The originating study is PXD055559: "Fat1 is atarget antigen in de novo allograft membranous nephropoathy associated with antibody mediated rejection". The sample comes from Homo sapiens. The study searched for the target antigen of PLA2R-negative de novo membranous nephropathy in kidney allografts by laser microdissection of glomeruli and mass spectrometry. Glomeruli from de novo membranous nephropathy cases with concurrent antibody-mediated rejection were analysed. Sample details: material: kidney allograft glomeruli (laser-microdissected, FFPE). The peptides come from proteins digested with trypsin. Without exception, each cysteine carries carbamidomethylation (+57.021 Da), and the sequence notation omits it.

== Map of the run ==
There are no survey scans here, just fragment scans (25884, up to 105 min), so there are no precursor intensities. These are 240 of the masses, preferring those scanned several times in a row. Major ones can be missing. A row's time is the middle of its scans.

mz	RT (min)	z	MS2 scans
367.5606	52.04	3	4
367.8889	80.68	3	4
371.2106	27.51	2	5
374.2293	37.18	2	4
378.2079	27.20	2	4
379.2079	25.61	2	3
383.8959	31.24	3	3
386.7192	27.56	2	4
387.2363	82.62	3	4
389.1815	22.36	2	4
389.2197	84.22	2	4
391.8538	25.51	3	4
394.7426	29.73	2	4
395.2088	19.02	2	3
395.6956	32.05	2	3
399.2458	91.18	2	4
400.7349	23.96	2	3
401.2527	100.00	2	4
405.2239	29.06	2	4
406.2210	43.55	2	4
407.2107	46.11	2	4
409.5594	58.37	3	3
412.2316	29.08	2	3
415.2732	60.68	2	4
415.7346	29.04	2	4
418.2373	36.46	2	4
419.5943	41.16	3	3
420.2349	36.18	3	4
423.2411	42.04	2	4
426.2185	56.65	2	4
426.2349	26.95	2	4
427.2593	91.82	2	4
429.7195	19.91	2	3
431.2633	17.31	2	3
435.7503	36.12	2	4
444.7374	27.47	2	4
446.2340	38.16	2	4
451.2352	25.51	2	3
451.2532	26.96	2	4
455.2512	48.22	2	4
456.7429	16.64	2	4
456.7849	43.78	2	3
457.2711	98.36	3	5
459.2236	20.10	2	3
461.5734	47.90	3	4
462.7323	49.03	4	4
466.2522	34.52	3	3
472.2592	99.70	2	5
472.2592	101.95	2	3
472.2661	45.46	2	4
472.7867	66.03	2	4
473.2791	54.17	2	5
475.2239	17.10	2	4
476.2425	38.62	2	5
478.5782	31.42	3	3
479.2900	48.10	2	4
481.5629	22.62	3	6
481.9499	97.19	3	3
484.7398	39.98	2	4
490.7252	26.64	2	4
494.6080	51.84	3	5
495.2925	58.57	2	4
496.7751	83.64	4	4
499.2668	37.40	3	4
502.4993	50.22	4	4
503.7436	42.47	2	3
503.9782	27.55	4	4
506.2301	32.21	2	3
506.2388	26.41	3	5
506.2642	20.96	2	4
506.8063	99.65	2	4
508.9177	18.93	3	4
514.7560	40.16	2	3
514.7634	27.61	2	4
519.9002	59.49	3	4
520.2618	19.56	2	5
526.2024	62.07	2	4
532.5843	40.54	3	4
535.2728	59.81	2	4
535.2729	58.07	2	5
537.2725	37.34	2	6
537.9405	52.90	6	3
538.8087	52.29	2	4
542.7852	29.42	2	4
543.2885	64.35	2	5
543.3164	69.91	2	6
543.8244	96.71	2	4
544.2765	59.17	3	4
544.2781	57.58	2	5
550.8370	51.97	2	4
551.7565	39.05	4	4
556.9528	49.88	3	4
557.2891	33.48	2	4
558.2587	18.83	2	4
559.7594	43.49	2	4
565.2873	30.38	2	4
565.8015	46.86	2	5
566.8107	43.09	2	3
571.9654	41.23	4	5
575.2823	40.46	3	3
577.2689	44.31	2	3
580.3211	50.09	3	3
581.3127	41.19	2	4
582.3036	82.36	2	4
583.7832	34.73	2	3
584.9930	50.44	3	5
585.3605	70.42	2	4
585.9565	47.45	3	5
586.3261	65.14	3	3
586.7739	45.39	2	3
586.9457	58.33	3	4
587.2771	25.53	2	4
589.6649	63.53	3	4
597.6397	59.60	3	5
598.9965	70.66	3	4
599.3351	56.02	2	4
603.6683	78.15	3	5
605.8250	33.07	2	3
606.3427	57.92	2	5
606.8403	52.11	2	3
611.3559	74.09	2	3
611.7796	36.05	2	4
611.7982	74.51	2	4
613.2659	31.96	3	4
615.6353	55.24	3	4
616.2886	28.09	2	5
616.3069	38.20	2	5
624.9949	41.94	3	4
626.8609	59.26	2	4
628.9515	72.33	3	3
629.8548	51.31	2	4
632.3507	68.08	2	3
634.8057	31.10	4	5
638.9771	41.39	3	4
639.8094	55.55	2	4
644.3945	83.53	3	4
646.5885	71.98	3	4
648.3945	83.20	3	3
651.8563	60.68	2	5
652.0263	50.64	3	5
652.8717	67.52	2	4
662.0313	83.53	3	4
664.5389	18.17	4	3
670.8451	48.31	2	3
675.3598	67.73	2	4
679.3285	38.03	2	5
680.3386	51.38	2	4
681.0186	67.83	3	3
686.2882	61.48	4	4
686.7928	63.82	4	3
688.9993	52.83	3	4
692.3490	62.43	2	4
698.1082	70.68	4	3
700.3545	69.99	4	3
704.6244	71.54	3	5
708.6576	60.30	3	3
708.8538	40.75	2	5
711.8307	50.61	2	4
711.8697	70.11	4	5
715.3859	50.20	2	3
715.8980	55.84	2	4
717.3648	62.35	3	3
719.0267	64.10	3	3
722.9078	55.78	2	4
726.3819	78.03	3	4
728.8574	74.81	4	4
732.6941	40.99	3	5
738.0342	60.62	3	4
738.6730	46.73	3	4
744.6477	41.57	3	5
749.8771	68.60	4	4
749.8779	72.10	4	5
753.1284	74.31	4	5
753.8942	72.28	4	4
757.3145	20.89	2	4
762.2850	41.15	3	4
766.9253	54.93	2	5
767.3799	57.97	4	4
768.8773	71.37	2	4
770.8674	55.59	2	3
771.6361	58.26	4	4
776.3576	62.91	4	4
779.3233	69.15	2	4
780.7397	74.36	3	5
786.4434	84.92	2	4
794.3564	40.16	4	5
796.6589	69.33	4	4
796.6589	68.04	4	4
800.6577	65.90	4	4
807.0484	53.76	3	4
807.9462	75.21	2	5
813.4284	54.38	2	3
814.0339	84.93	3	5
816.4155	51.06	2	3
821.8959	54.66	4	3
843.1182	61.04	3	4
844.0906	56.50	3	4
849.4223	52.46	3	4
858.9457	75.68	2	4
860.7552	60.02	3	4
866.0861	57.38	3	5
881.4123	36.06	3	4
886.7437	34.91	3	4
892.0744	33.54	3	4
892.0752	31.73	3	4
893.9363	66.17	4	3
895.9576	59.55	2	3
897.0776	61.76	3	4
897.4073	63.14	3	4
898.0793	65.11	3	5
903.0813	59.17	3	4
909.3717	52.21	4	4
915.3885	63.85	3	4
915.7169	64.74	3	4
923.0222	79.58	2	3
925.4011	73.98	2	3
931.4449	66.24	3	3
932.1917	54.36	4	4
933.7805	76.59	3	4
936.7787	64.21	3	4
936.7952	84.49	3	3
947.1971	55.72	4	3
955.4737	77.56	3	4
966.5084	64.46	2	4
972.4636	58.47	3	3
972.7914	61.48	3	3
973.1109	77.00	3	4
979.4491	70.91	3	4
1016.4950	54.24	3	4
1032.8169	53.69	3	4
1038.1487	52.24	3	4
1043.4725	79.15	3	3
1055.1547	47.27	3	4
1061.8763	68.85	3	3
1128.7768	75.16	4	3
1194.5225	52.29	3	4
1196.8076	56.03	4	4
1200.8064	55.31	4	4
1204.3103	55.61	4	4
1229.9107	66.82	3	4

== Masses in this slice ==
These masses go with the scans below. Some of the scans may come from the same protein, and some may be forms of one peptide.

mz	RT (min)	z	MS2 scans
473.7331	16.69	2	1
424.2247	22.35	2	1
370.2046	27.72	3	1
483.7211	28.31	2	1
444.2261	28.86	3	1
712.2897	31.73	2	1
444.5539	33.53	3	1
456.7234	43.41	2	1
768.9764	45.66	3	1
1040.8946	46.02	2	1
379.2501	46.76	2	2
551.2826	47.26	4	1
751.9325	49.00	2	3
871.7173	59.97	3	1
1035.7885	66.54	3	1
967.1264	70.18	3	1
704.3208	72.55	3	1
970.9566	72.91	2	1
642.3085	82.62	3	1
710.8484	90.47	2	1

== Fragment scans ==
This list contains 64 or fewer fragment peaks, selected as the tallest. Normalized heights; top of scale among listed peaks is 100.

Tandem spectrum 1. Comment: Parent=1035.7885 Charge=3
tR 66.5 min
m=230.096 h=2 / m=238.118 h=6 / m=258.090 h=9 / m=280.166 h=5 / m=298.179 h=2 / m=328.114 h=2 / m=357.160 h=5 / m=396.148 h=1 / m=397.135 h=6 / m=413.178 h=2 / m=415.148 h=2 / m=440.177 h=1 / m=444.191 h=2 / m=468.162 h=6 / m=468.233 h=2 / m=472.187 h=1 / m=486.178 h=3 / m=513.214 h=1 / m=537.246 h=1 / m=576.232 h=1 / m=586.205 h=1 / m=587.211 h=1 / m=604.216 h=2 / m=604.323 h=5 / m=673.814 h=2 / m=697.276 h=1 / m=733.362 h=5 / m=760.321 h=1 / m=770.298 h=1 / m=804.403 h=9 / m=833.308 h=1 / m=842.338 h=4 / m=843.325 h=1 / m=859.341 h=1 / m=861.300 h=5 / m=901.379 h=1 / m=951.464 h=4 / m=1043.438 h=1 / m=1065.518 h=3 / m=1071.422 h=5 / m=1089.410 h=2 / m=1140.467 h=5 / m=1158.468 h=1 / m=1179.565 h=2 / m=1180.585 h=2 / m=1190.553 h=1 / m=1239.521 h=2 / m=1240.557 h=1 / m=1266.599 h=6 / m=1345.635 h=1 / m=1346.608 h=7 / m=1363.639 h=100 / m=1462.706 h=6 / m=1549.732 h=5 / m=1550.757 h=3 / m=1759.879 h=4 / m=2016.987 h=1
Peptide: DDPSAPCVSCPCPLSVPSNNFAEGCVLR (0.99)
Fragment annotation:
230.096	internal PC-CO
258.090	internal PC
280.166	internal PLS-H2O
298.179	internal PLS
328.114	b(3)
357.160	internal PCV
397.135	b(4)-H2O
413.178	internal PSNN
415.148	b(4)
444.191	internal PCVS
486.178	b(5)
513.214	internal PSAPC
604.323	y(5)
673.814	y(12)-NH3++
733.362	y(6)
804.403	y(7)
842.338	b(8)
951.464	y(8)
1065.518	y(9)
1089.410	b(10)
1179.565	y(10)
1266.599	y(11)
1345.635	y(12)-H2O
1346.608	y(12)-NH3
1363.639	y(12)
1462.706	y(13)
1549.732	y(14)
1759.879	y(16)
2016.987	y(18)

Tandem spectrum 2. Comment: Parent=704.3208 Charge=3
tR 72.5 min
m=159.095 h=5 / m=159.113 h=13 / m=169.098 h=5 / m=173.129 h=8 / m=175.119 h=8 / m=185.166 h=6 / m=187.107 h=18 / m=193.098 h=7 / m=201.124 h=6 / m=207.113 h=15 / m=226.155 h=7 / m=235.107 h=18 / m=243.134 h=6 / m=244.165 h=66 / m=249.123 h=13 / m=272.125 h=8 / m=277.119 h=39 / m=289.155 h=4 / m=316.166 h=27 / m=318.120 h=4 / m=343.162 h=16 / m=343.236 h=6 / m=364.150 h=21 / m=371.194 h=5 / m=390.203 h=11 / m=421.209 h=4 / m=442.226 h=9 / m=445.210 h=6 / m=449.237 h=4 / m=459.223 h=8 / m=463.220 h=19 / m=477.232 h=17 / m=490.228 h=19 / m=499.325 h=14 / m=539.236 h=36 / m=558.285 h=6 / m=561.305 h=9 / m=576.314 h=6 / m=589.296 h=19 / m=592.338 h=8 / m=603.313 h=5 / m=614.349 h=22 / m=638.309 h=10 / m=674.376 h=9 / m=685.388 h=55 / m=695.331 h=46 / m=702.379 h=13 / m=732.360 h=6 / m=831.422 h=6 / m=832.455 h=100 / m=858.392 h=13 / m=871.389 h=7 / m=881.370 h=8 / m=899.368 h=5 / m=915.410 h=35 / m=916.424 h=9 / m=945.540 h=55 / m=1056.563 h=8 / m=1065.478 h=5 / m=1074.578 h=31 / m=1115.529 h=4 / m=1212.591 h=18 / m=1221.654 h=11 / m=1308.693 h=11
Peptide: SLGYGGCGFPSLGYGVGFCR (0.99)
Fragment annotation:
173.129	a(2)
175.119	y(1)
201.124	b(2)
318.120	y(2)-NH3
421.209	b(4)
539.236	y(4)
638.309	y(5)
695.331	y(6)
858.392	y(7)
881.370	b(9)-H2O
899.368	b(9)
915.410	y(8)
1115.529	y(10)
1212.591	y(11)

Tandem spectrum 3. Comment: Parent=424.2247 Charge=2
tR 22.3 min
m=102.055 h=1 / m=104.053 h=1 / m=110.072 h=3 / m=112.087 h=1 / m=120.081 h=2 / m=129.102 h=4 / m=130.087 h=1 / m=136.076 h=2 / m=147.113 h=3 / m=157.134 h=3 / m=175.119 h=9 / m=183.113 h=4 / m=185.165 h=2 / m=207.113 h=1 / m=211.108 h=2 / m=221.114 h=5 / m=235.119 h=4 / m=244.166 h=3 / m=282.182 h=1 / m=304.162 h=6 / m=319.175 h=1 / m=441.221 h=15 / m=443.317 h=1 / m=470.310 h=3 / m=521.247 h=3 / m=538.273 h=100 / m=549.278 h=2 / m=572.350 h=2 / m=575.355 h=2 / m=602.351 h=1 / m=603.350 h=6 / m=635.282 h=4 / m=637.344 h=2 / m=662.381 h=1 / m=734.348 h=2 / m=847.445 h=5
Peptide: (-17.03)-QVVPHER (0.99)
Fragment annotation:
102.055	imm. E
110.072	imm. H
112.087	imm. R-NH3
175.119	y(1)
183.113	a(2)
211.108	b(2)
235.119	internal PH
282.182	a(3)
304.162	y(2)
319.175	y(5)++
441.221	y(3)
521.247	y(4)-NH3
538.273	y(4)
637.344	y(5)
847.445	precursor

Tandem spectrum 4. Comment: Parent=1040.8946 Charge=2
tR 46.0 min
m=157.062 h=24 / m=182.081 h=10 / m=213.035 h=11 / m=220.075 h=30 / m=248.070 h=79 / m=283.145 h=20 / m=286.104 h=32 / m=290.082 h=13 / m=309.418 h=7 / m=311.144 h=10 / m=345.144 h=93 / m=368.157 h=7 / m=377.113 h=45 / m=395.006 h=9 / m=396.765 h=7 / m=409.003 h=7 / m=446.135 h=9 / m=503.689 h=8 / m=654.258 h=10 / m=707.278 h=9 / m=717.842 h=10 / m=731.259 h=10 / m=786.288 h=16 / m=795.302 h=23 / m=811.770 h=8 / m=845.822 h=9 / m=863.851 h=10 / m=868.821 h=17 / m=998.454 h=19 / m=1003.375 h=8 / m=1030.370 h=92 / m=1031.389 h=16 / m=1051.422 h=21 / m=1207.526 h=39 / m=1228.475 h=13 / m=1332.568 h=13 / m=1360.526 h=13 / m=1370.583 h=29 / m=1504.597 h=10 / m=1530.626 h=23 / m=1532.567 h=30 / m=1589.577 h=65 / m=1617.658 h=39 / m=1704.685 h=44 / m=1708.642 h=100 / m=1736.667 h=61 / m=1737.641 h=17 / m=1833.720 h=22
Peptide: SCQ(+0.98)SSCYRPTCGSGFYY (0.99)
Fragment annotation:
182.081	y(1)
220.075	a(2)
248.070	b(2)
290.082	internal CQ(+0.98)
345.144	y(2)
377.113	b(3)
446.135	b(4)-H2O
786.288	b(14)-H2O++
795.302	b(14)++
868.821	b(15)++
1030.370	b(8)
1051.422	y(9)
1207.526	y(10)
1228.475	b(10)
1370.583	y(11)
1530.626	y(12)
1532.567	b(13)
1589.577	b(14)
1617.658	y(13)
1704.685	y(14)
1736.667	b(15)
1833.720	y(15)

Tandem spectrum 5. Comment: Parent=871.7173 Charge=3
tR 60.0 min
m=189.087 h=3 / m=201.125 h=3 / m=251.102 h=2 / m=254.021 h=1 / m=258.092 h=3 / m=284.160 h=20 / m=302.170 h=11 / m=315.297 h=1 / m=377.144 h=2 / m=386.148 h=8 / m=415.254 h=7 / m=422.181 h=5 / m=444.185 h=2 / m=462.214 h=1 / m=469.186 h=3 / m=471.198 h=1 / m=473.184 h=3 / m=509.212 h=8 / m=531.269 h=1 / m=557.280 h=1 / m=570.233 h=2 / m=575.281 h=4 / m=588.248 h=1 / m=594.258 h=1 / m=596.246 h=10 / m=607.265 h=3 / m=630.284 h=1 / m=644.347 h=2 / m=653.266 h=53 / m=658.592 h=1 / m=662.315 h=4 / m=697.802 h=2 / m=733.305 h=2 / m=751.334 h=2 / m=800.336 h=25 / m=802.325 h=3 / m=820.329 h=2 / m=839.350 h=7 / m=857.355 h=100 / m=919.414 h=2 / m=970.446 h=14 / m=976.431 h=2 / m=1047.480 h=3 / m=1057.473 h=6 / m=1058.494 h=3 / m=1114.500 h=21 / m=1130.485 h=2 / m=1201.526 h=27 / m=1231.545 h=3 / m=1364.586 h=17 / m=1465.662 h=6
Peptide: TSLLCSPCQTTYSGSLGFGSSSCR (0.99)
Fragment annotation:
189.087	b(2)
201.125	internal SL
251.102	internal YS
258.092	internal PC
284.160	b(3)-H2O
302.170	b(3)
386.148	internal PCQ
415.254	b(4)
422.181	y(3)
473.184	internal SPCQ
509.212	y(4)
557.280	b(5)-H2O
575.281	b(5)
588.248	internal PCQTT
596.246	y(5)
653.266	y(6)
662.315	b(6)
800.336	y(7)
839.350	y(8)-H2O
857.355	y(8)
919.414	b(8)
970.446	y(9)
976.431	y(18)++
1057.473	y(10)
1114.500	y(11)
1130.485	b(10)-H2O
1201.526	y(12)
1231.545	b(11)-H2O
1364.586	y(13)
1465.662	y(14)

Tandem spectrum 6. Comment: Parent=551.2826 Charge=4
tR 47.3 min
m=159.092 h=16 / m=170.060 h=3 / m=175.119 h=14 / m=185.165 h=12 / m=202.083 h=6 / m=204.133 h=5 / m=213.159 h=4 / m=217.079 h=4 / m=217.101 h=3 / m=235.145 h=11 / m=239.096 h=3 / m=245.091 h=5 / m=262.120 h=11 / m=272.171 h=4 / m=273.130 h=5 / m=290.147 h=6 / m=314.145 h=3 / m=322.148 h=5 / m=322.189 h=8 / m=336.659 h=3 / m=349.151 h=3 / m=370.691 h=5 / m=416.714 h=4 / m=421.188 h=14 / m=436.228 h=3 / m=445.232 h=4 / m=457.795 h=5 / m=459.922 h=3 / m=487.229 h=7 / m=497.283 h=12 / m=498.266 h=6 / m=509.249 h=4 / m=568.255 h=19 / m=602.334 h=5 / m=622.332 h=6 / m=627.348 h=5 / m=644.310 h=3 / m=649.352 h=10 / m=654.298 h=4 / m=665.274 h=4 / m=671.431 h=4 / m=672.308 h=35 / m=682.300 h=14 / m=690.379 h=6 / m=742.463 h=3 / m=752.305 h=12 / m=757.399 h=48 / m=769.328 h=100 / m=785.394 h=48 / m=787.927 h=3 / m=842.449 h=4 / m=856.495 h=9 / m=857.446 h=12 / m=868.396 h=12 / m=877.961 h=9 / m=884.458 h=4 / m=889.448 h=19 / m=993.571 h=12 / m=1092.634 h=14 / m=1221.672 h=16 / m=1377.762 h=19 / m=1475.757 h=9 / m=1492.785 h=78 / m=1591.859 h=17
Peptide: FNWYVDGVEVHNAKTK(+42.01)PR (0.45) or FNWYVDGVEVHNAK(+42.01)TKPR (0.40)
The peaks do not settle the modification site.
Fragment annotation (first sequence):
159.092	imm. W
175.119	y(1)
245.091	b(2)-NH3
262.120	b(2)
272.171	y(2)
459.922	y(12)+++
497.283	y(8)++
498.266	y(13)+++
602.334	y(10)-H2O++
644.310	b(16)+++
671.431	y(5)
742.463	y(6)
787.927	y(14)-NH3++
856.495	y(7)
877.961	y(15)++
993.571	y(8)
1092.634	y(9)
1221.672	y(10)
1377.762	y(12)
1475.757	y(13)-NH3
1492.785	y(13)
1591.859	y(14)

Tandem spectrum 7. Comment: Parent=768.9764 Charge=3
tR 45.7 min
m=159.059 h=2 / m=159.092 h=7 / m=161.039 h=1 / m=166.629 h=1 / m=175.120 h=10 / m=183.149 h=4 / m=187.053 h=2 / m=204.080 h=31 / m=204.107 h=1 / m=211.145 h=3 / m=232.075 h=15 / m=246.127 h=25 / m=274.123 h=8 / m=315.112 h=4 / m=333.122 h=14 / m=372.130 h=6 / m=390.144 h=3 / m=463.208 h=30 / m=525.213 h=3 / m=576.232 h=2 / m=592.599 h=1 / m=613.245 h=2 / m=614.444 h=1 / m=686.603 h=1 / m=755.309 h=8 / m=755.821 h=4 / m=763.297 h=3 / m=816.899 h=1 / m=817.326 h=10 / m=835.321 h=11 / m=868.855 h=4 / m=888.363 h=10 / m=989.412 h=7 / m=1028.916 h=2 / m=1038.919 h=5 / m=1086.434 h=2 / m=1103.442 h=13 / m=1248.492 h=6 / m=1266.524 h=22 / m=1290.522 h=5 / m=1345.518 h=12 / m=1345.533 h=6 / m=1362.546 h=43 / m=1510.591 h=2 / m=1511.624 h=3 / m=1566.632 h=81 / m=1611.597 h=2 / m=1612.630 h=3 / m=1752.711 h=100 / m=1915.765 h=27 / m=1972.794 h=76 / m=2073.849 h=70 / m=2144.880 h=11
Peptide: CATGYWGFPNCRPCDCGAR (0.99)
Fragment annotation:
159.092	imm. W
175.120	y(1)
204.080	a(2)
232.075	b(2)
315.112	b(3)-H2O
333.122	b(3)
372.130	b(4)-H2O
390.144	b(4)
463.208	y(4)
576.232	y(9)++
755.309	y(12)++
763.297	precursor-NH3+++
835.321	y(7)
1028.916	y(17)-NH3++
1345.518	y(11)-NH3
1362.546	y(11)
1566.632	y(13)
1752.711	y(14)
1915.765	y(15)
1972.794	y(16)
2073.849	y(17)
2144.880	y(18)

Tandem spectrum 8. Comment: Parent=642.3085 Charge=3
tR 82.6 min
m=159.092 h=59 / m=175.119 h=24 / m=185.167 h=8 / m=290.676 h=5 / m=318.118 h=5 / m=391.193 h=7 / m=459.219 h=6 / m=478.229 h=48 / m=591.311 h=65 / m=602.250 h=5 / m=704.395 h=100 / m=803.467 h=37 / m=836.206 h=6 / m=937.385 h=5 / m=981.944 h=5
Peptide: QEFVDMEGWVLLSTDR (0.90)
Fragment annotation:
159.092	imm. W
175.119	y(1)
391.193	y(3)
478.229	y(4)
591.311	y(5)
602.250	b(5)-NH3
704.395	y(6)
803.467	y(7)

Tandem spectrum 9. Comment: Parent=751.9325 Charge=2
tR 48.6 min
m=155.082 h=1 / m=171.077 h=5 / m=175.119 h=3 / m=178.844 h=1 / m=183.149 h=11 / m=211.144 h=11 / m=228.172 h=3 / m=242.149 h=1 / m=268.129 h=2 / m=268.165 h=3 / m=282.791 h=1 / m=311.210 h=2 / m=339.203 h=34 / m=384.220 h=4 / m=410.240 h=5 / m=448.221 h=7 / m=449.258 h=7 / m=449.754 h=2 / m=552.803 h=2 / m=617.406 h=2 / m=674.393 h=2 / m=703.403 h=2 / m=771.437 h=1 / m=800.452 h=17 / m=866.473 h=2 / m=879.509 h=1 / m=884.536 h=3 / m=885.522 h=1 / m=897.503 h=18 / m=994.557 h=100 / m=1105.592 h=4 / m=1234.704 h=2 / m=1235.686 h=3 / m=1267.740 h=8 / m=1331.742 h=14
Peptide: AVPLQPPPPLTSASK (0.90)
Fragment annotation:
242.149	internal LQ
268.165	b(3)
449.258	y(9)++
552.803	y(11)-H2O++
703.403	b(7)
800.452	b(8)
879.509	b(9)-H2O
897.503	b(9)
994.557	y(10)
1105.592	y(11)-NH3
1235.686	y(12)

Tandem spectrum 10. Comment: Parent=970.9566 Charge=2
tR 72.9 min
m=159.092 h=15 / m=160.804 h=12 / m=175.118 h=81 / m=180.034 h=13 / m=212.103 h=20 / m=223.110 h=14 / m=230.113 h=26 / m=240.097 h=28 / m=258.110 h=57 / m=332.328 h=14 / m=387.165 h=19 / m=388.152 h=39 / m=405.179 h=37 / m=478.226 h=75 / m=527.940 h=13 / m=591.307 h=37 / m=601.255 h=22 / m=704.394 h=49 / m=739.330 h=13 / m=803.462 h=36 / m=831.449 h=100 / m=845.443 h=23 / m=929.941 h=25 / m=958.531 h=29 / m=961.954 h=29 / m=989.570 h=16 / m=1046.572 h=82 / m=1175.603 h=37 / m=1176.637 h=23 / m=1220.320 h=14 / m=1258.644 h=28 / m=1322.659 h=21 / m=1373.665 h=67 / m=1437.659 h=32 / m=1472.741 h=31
Against scan 8, this peptide measures about 15.99 Da heavier. Shared peaks include that scan's y(1), y(4), y(5), y(6) and y(7).
Peptide: QEFVDM(+15.99)EGWVLLSTDR (0.99)
Fragment annotation:
159.092	imm. W
175.118	y(1)
230.113	a(2)
240.097	b(2)-H2O
258.110	b(2)
387.165	b(3)-H2O
388.152	b(3)-NH3
405.179	b(3)
478.226	y(4)
591.307	y(5)
601.255	b(5)-H2O
704.394	y(6)
803.462	y(7)
961.954	precursor-H2O++
1046.572	y(9)
1175.603	y(10)
1258.644	y(11)-CH4SO
1322.659	y(11)
1373.665	y(12)-CH4SO
1437.659	y(12)
1472.741	y(13)-CH4SO

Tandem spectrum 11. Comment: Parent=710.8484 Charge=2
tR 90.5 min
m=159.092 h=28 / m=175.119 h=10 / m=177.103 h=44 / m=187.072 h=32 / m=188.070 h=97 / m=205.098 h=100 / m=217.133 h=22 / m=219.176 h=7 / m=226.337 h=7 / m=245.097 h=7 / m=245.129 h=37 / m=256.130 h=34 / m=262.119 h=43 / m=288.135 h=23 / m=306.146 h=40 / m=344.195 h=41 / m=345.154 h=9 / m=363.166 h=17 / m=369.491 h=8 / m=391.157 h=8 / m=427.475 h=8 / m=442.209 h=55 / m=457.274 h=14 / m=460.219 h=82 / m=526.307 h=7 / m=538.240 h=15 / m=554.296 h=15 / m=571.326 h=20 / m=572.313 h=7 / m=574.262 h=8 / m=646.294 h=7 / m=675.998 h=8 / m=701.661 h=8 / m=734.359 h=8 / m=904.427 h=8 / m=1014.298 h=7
Peptide: GFGEPFVLNPGTW (0.99)
Fragment annotation:
159.092	imm. W
177.103	a(2)
187.072	internal GE
205.098	b(2)
217.133	internal PF-CO
245.129	internal PF
256.130	internal PGT
262.119	b(3)
288.135	y(2)-H2O
306.146	y(2)
344.195	internal PFV
345.154	y(3)-H2O
363.166	y(3)
391.157	b(4)
442.209	y(4)-H2O
460.219	y(4)
571.326	internal PFVLN
574.262	y(5)
734.359	b(7)

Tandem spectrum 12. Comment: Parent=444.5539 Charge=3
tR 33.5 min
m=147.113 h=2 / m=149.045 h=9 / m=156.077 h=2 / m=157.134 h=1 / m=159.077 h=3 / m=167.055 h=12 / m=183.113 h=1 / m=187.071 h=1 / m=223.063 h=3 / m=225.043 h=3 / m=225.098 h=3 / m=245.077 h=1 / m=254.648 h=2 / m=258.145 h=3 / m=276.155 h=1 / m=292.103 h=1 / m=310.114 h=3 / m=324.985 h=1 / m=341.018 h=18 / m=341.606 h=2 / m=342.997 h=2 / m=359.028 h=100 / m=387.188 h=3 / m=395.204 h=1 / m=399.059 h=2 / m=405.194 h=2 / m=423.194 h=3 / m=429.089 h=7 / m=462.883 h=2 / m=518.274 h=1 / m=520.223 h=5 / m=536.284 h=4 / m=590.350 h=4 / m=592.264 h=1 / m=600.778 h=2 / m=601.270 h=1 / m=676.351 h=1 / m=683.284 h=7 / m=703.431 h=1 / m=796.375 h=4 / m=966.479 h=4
Peptide: IN(+0.98)HGILYDEEK (0.95)
Fragment annotation:
147.113	y(1)
258.145	y(2)-H2O
276.155	y(2)
387.188	y(3)-H2O
395.204	a(4)
405.194	y(3)
423.194	b(4)
518.274	b(5)-H2O
520.223	y(4)
536.284	b(5)
600.778	y(10)-H2O++
601.270	y(10)-NH3++
683.284	y(5)
796.375	y(6)
966.479	y(8)

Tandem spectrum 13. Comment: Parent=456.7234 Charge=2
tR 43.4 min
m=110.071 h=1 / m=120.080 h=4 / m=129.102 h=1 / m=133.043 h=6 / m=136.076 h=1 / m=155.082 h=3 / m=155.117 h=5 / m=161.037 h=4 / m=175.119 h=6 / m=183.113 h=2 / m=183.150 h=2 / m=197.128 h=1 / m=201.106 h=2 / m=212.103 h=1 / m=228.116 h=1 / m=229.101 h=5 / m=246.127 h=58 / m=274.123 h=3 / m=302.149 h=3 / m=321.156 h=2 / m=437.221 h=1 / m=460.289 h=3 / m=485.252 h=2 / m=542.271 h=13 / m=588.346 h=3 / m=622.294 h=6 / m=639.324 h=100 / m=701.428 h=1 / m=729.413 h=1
Peptide: CLPGFYR (0.98)
Fragment annotation:
120.080	imm. F
133.043	a(1)
136.076	imm. Y
155.082	internal PG
175.119	y(1)
246.127	a(2)
274.123	b(2)
302.149	internal PGF
321.156	y(2)-NH3
485.252	y(3)
542.271	y(4)
622.294	y(5)-NH3
639.324	y(5)

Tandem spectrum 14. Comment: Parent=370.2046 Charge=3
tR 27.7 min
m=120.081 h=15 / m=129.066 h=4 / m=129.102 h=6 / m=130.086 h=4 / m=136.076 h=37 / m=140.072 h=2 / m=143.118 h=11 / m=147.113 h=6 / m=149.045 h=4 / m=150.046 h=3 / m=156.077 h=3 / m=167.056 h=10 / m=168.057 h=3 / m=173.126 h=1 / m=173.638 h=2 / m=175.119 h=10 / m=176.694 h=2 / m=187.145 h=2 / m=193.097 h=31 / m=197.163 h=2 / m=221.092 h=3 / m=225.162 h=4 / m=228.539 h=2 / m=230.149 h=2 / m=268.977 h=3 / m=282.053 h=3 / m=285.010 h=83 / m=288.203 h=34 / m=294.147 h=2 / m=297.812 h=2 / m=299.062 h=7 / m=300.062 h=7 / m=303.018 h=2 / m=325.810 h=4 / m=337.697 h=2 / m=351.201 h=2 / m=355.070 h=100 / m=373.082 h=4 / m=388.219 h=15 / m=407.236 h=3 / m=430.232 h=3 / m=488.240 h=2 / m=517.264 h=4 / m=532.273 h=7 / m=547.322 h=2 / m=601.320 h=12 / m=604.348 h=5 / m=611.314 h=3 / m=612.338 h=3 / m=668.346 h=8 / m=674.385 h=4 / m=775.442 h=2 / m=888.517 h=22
Peptide: GYLTK(+14.02)EDLR (0.90)
Fragment annotation:
136.076	imm. Y
175.119	y(1)
193.097	a(2)
221.092	b(2)
288.203	y(2)
337.697	y(5)++
351.201	y(8)+++
388.219	y(6)++
532.273	y(4)
674.385	y(5)
888.517	y(7)

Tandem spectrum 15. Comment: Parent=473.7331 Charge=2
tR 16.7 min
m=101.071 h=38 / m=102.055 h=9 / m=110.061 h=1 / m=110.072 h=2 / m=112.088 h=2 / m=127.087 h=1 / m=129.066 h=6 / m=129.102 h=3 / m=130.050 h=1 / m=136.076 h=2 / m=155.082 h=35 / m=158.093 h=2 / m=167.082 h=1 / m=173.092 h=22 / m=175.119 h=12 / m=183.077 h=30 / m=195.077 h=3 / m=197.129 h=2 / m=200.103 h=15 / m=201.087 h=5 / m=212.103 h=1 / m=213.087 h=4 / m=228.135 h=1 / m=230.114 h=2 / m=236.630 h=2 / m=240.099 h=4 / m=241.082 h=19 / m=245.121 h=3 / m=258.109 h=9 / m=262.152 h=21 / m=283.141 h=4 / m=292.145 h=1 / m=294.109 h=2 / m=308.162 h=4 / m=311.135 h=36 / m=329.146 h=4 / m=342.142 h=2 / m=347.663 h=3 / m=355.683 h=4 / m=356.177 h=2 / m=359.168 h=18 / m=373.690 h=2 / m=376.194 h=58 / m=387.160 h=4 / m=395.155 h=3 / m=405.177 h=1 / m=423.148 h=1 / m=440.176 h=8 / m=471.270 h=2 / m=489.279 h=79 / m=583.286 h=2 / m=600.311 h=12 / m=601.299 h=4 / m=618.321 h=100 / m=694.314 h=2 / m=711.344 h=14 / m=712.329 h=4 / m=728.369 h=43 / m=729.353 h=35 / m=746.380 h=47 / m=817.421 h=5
Peptide: EAQELNSR (0.99)
Fragment annotation:
101.071	imm. Q
102.055	a(1)
112.088	imm. R-NH3
158.093	y(1)-NH3
173.092	a(2)
175.119	y(1)
183.077	b(2)-H2O
200.103	internal AQ
201.087	b(2)
228.135	internal LN
230.114	internal QE-CO
236.630	y(4)-NH3++
240.099	internal QE-H2O
258.109	internal QE
262.152	y(2)
311.135	b(3)-H2O
329.146	b(3)
359.168	y(3)-NH3
373.690	y(6)++
376.194	y(3)
440.176	b(4)-H2O
471.270	y(4)-H2O
489.279	y(4)
600.311	y(5)-H2O
601.299	y(5)-NH3
618.321	y(5)
728.369	y(6)-H2O
729.353	y(6)-NH3
746.380	y(6)
817.421	y(7)

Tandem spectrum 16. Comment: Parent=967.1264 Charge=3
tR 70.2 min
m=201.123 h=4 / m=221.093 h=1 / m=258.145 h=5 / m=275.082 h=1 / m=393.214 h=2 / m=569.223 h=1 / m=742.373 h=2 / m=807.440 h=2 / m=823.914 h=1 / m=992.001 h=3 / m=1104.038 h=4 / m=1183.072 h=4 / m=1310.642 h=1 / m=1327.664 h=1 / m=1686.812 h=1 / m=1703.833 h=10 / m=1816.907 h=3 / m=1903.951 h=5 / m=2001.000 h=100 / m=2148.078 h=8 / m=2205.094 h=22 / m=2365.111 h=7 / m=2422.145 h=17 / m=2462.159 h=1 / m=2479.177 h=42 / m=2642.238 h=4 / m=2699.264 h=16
Compared with scan 2, this peptide measures about 788.42 Da heavier. The peaks in common include that scan's b(2). Moved by the same mass: scan 2's y(4) to 1327.664 (y(11) here), y(8) to 1703.833 (y(15) here), y(10) to 1903.951 (y(17) here), y(11) to 2001.000 (y(18) here).
Peptide: SLGYGGCGFPSLGYGVGFCRPTYLASR (0.99)
Fragment annotation:
201.123	b(2)
221.093	internal GY
258.145	b(3)
275.082	internal GGC
742.373	y(13)++
807.440	y(7)
823.914	y(14)++
992.001	y(18)-H2O++
1183.072	y(21)++
1310.642	y(11)-NH3
1327.664	y(11)
1686.812	y(15)-NH3
1703.833	y(15)
1816.907	y(16)
1903.951	y(17)
2001.000	y(18)
2148.078	y(19)
2205.094	y(20)
2365.111	y(21)
2422.145	y(22)
2462.159	y(23)-NH3
2479.177	y(23)
2642.238	y(24)
2699.264	y(25)

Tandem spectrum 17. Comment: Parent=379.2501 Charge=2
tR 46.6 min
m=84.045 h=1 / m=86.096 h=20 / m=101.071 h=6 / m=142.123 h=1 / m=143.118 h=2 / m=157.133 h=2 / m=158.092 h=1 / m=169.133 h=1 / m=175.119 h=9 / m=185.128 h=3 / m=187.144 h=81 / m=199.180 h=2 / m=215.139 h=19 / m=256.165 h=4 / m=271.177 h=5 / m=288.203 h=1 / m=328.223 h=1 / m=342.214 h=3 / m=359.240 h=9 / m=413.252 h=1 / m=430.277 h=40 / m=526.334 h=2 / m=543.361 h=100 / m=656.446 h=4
Peptide: TLLAAIR (0.99)
Fragment annotation:
86.096	imm. L/I
157.133	internal LA-CO
158.092	y(1)-NH3
175.119	y(1)
185.128	internal LA
187.144	a(2)
215.139	b(2)
256.165	internal LAA
271.177	y(2)-NH3
288.203	y(2)
328.223	b(3)
342.214	y(3)-NH3
359.240	y(3)
413.252	y(4)-NH3
430.277	y(4)
526.334	y(5)-NH3
543.361	y(5)
656.446	y(6)

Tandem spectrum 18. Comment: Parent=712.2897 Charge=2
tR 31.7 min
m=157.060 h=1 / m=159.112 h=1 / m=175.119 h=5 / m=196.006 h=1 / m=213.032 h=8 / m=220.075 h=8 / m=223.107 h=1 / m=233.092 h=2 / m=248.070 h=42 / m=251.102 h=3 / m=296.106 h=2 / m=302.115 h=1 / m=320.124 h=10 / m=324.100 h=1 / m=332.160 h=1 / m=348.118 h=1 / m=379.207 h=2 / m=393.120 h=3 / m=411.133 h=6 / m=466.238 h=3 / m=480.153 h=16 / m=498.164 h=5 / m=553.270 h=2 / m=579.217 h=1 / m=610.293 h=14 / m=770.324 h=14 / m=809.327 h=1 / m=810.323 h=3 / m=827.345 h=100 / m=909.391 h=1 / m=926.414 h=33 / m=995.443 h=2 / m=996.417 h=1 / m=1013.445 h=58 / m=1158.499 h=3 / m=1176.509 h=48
Peptide: SCYSVGCGSSGFR (0.99)
Fragment annotation:
175.119	y(1)
220.075	a(2)
223.107	internal YS-CO
233.092	internal YS-H2O
248.070	b(2)
251.102	internal YS
296.106	internal CY-CO
324.100	internal CY
379.207	y(3)
393.120	b(3)-H2O
411.133	b(3)
466.238	y(4)
480.153	b(4)-H2O
498.164	b(4)
553.270	y(5)
579.217	b(5)-H2O
610.293	y(6)
770.324	y(7)
809.327	y(8)-H2O
810.323	y(8)-NH3
827.345	y(8)
909.391	y(9)-NH3
926.414	y(9)
995.443	y(10)-H2O
996.417	y(10)-NH3
1013.445	y(10)
1158.499	y(11)-H2O
1176.509	y(11)

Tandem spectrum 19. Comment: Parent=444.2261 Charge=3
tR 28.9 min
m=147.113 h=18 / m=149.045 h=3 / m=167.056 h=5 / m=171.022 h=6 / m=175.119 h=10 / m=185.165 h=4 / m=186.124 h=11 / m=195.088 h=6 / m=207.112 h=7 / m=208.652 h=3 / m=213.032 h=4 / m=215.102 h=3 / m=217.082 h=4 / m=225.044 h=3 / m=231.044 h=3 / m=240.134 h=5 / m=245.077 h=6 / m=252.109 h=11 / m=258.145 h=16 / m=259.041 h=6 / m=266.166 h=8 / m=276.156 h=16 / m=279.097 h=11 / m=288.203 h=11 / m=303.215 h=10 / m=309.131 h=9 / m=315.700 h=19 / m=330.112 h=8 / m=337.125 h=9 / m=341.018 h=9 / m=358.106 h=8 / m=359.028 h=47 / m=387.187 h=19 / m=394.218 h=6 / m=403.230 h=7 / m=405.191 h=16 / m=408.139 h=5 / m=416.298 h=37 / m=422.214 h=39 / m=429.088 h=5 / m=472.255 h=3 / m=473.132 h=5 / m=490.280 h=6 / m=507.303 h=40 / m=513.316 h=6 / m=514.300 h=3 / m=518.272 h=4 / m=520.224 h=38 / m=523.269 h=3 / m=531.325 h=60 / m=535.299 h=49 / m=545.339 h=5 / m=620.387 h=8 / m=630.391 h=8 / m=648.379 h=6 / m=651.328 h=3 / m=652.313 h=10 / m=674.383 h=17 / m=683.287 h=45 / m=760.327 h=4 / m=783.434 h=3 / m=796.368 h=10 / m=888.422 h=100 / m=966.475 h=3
Against scan 12, the neutral mass is about 0.98 Da lighter. The peaks in common include that scan's y(1), y(2), y(4), y(5), y(6) and y(8). Shifted by that mass: scan 12's b(4) to 422.214, b(5) to 535.299.
Peptide: INHGILYDEEK (0.99)
Fragment annotation:
147.113	y(1)
258.145	y(2)-H2O
276.156	y(2)
309.131	internal NHG
387.187	y(3)-H2O
394.218	a(4)
408.139	internal YDE
422.214	b(4)
507.303	a(5)
518.272	b(5)-NH3
520.224	y(4)
535.299	b(5)
620.387	a(6)
648.379	b(6)
683.287	y(5)
796.368	y(6)
966.475	y(8)

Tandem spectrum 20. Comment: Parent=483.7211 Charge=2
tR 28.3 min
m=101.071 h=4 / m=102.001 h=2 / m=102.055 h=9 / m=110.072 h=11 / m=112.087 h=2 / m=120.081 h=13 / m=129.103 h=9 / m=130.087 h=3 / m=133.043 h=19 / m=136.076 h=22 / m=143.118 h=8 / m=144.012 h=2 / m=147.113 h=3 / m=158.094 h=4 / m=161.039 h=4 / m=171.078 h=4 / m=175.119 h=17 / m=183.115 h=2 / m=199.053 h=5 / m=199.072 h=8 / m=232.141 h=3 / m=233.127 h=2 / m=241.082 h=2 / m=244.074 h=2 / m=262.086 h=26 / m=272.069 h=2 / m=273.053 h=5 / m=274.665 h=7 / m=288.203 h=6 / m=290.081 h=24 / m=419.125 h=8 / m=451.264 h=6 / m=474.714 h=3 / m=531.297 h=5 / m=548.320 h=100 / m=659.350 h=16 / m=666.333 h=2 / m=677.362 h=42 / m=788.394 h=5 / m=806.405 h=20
Peptide: CEEPYLR (0.99)
Fragment annotation:
102.055	imm. E
112.087	imm. R-NH3
133.043	a(1)
136.076	imm. Y
158.094	y(1)-NH3
175.119	y(1)
262.086	a(2)
272.069	b(2)-H2O
274.665	y(4)++
288.203	y(2)
290.081	b(2)
419.125	b(3)
451.264	y(3)
474.714	precursor-H2O++
531.297	y(4)-NH3
548.320	y(4)
659.350	y(5)-H2O
677.362	y(5)
788.394	y(6)-H2O
806.405	y(6)

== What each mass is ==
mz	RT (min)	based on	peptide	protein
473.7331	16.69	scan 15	EAQELNSR	LAMA5
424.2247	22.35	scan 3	(-17.03)-QVVPHER	LAMA5
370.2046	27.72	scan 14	GYLTK(+14.02)EDLR	S100A10
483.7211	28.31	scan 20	CEEPYLR	FBLN5
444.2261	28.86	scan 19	INHGILYDEEK	CFHR1 (or a close relative)
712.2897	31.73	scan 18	SCYSVGCGSSGFR	KRTAP13-1 (or a close relative), a contaminant
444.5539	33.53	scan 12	IN(+0.98)HGILYDEEK	CFHR1 (or a close relative)
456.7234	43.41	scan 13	CLPGFYR	LAMA5 (or a close relative)
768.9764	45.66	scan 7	CATGYWGFPNCRPCDCGAR	LAMA5
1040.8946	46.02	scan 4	SCQ(+0.98)SSCYRPTCGSGFYY	KRTAP13-1 (or a close relative), a contaminant
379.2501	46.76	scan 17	TLLAAIR	LAMA5
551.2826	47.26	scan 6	FNWYVDGVEVHNAKTK(+42.01)PR (site uncertain)	Immunoglobulin gamma-1 heavy chain (P0DOX5) (or a close relative)
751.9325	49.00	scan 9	AVPLQPPPPLTSASK	LAMA5
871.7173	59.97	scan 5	TSLLCSPCQTTYSGSLGFGSSSCR	KRTAP13-1 (or a close relative), a contaminant
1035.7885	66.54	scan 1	DDPSAPCVSCPCPLSVPSNNFAEGCVLR	LAMA5
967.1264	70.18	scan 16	SLGYGGCGFPSLGYGVGFCRPTYLASR	KRTAP13-1 (or a close relative), a contaminant
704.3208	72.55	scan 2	SLGYGGCGFPSLGYGVGFCR	KRTAP13-1 (or a close relative), a contaminant
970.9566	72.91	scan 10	QEFVDM(+15.99)EGWVLLSTDR	LAMA5
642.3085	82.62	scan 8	QEFVDMEGWVLLSTDR	LAMA5
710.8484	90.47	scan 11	GFGEPFVLNPGTW	LAMA5

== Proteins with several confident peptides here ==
- Scans 1, 3, 7, 8, 9, 10, 11, 13, 15 and 17: 9 peptides of Laminin subunit alpha-5 (LAMA5, O15230). These scans cover residues 408-414, 984-996, 1471-1489, 1645-1667, 1904-1931, 2277-2283, 2397-2404 and 3011-3025 of its 3695 residues. 1 of the peptides could also come from a close relative.
- Scans 2, 4, 5, 16 and 18: 5 peptides of Keratin-associated protein 13-1 (KRTAP13-1, Q8IUC0), a common contaminant. These scans cover residues 85-108 and 116-172 of its 172 residues.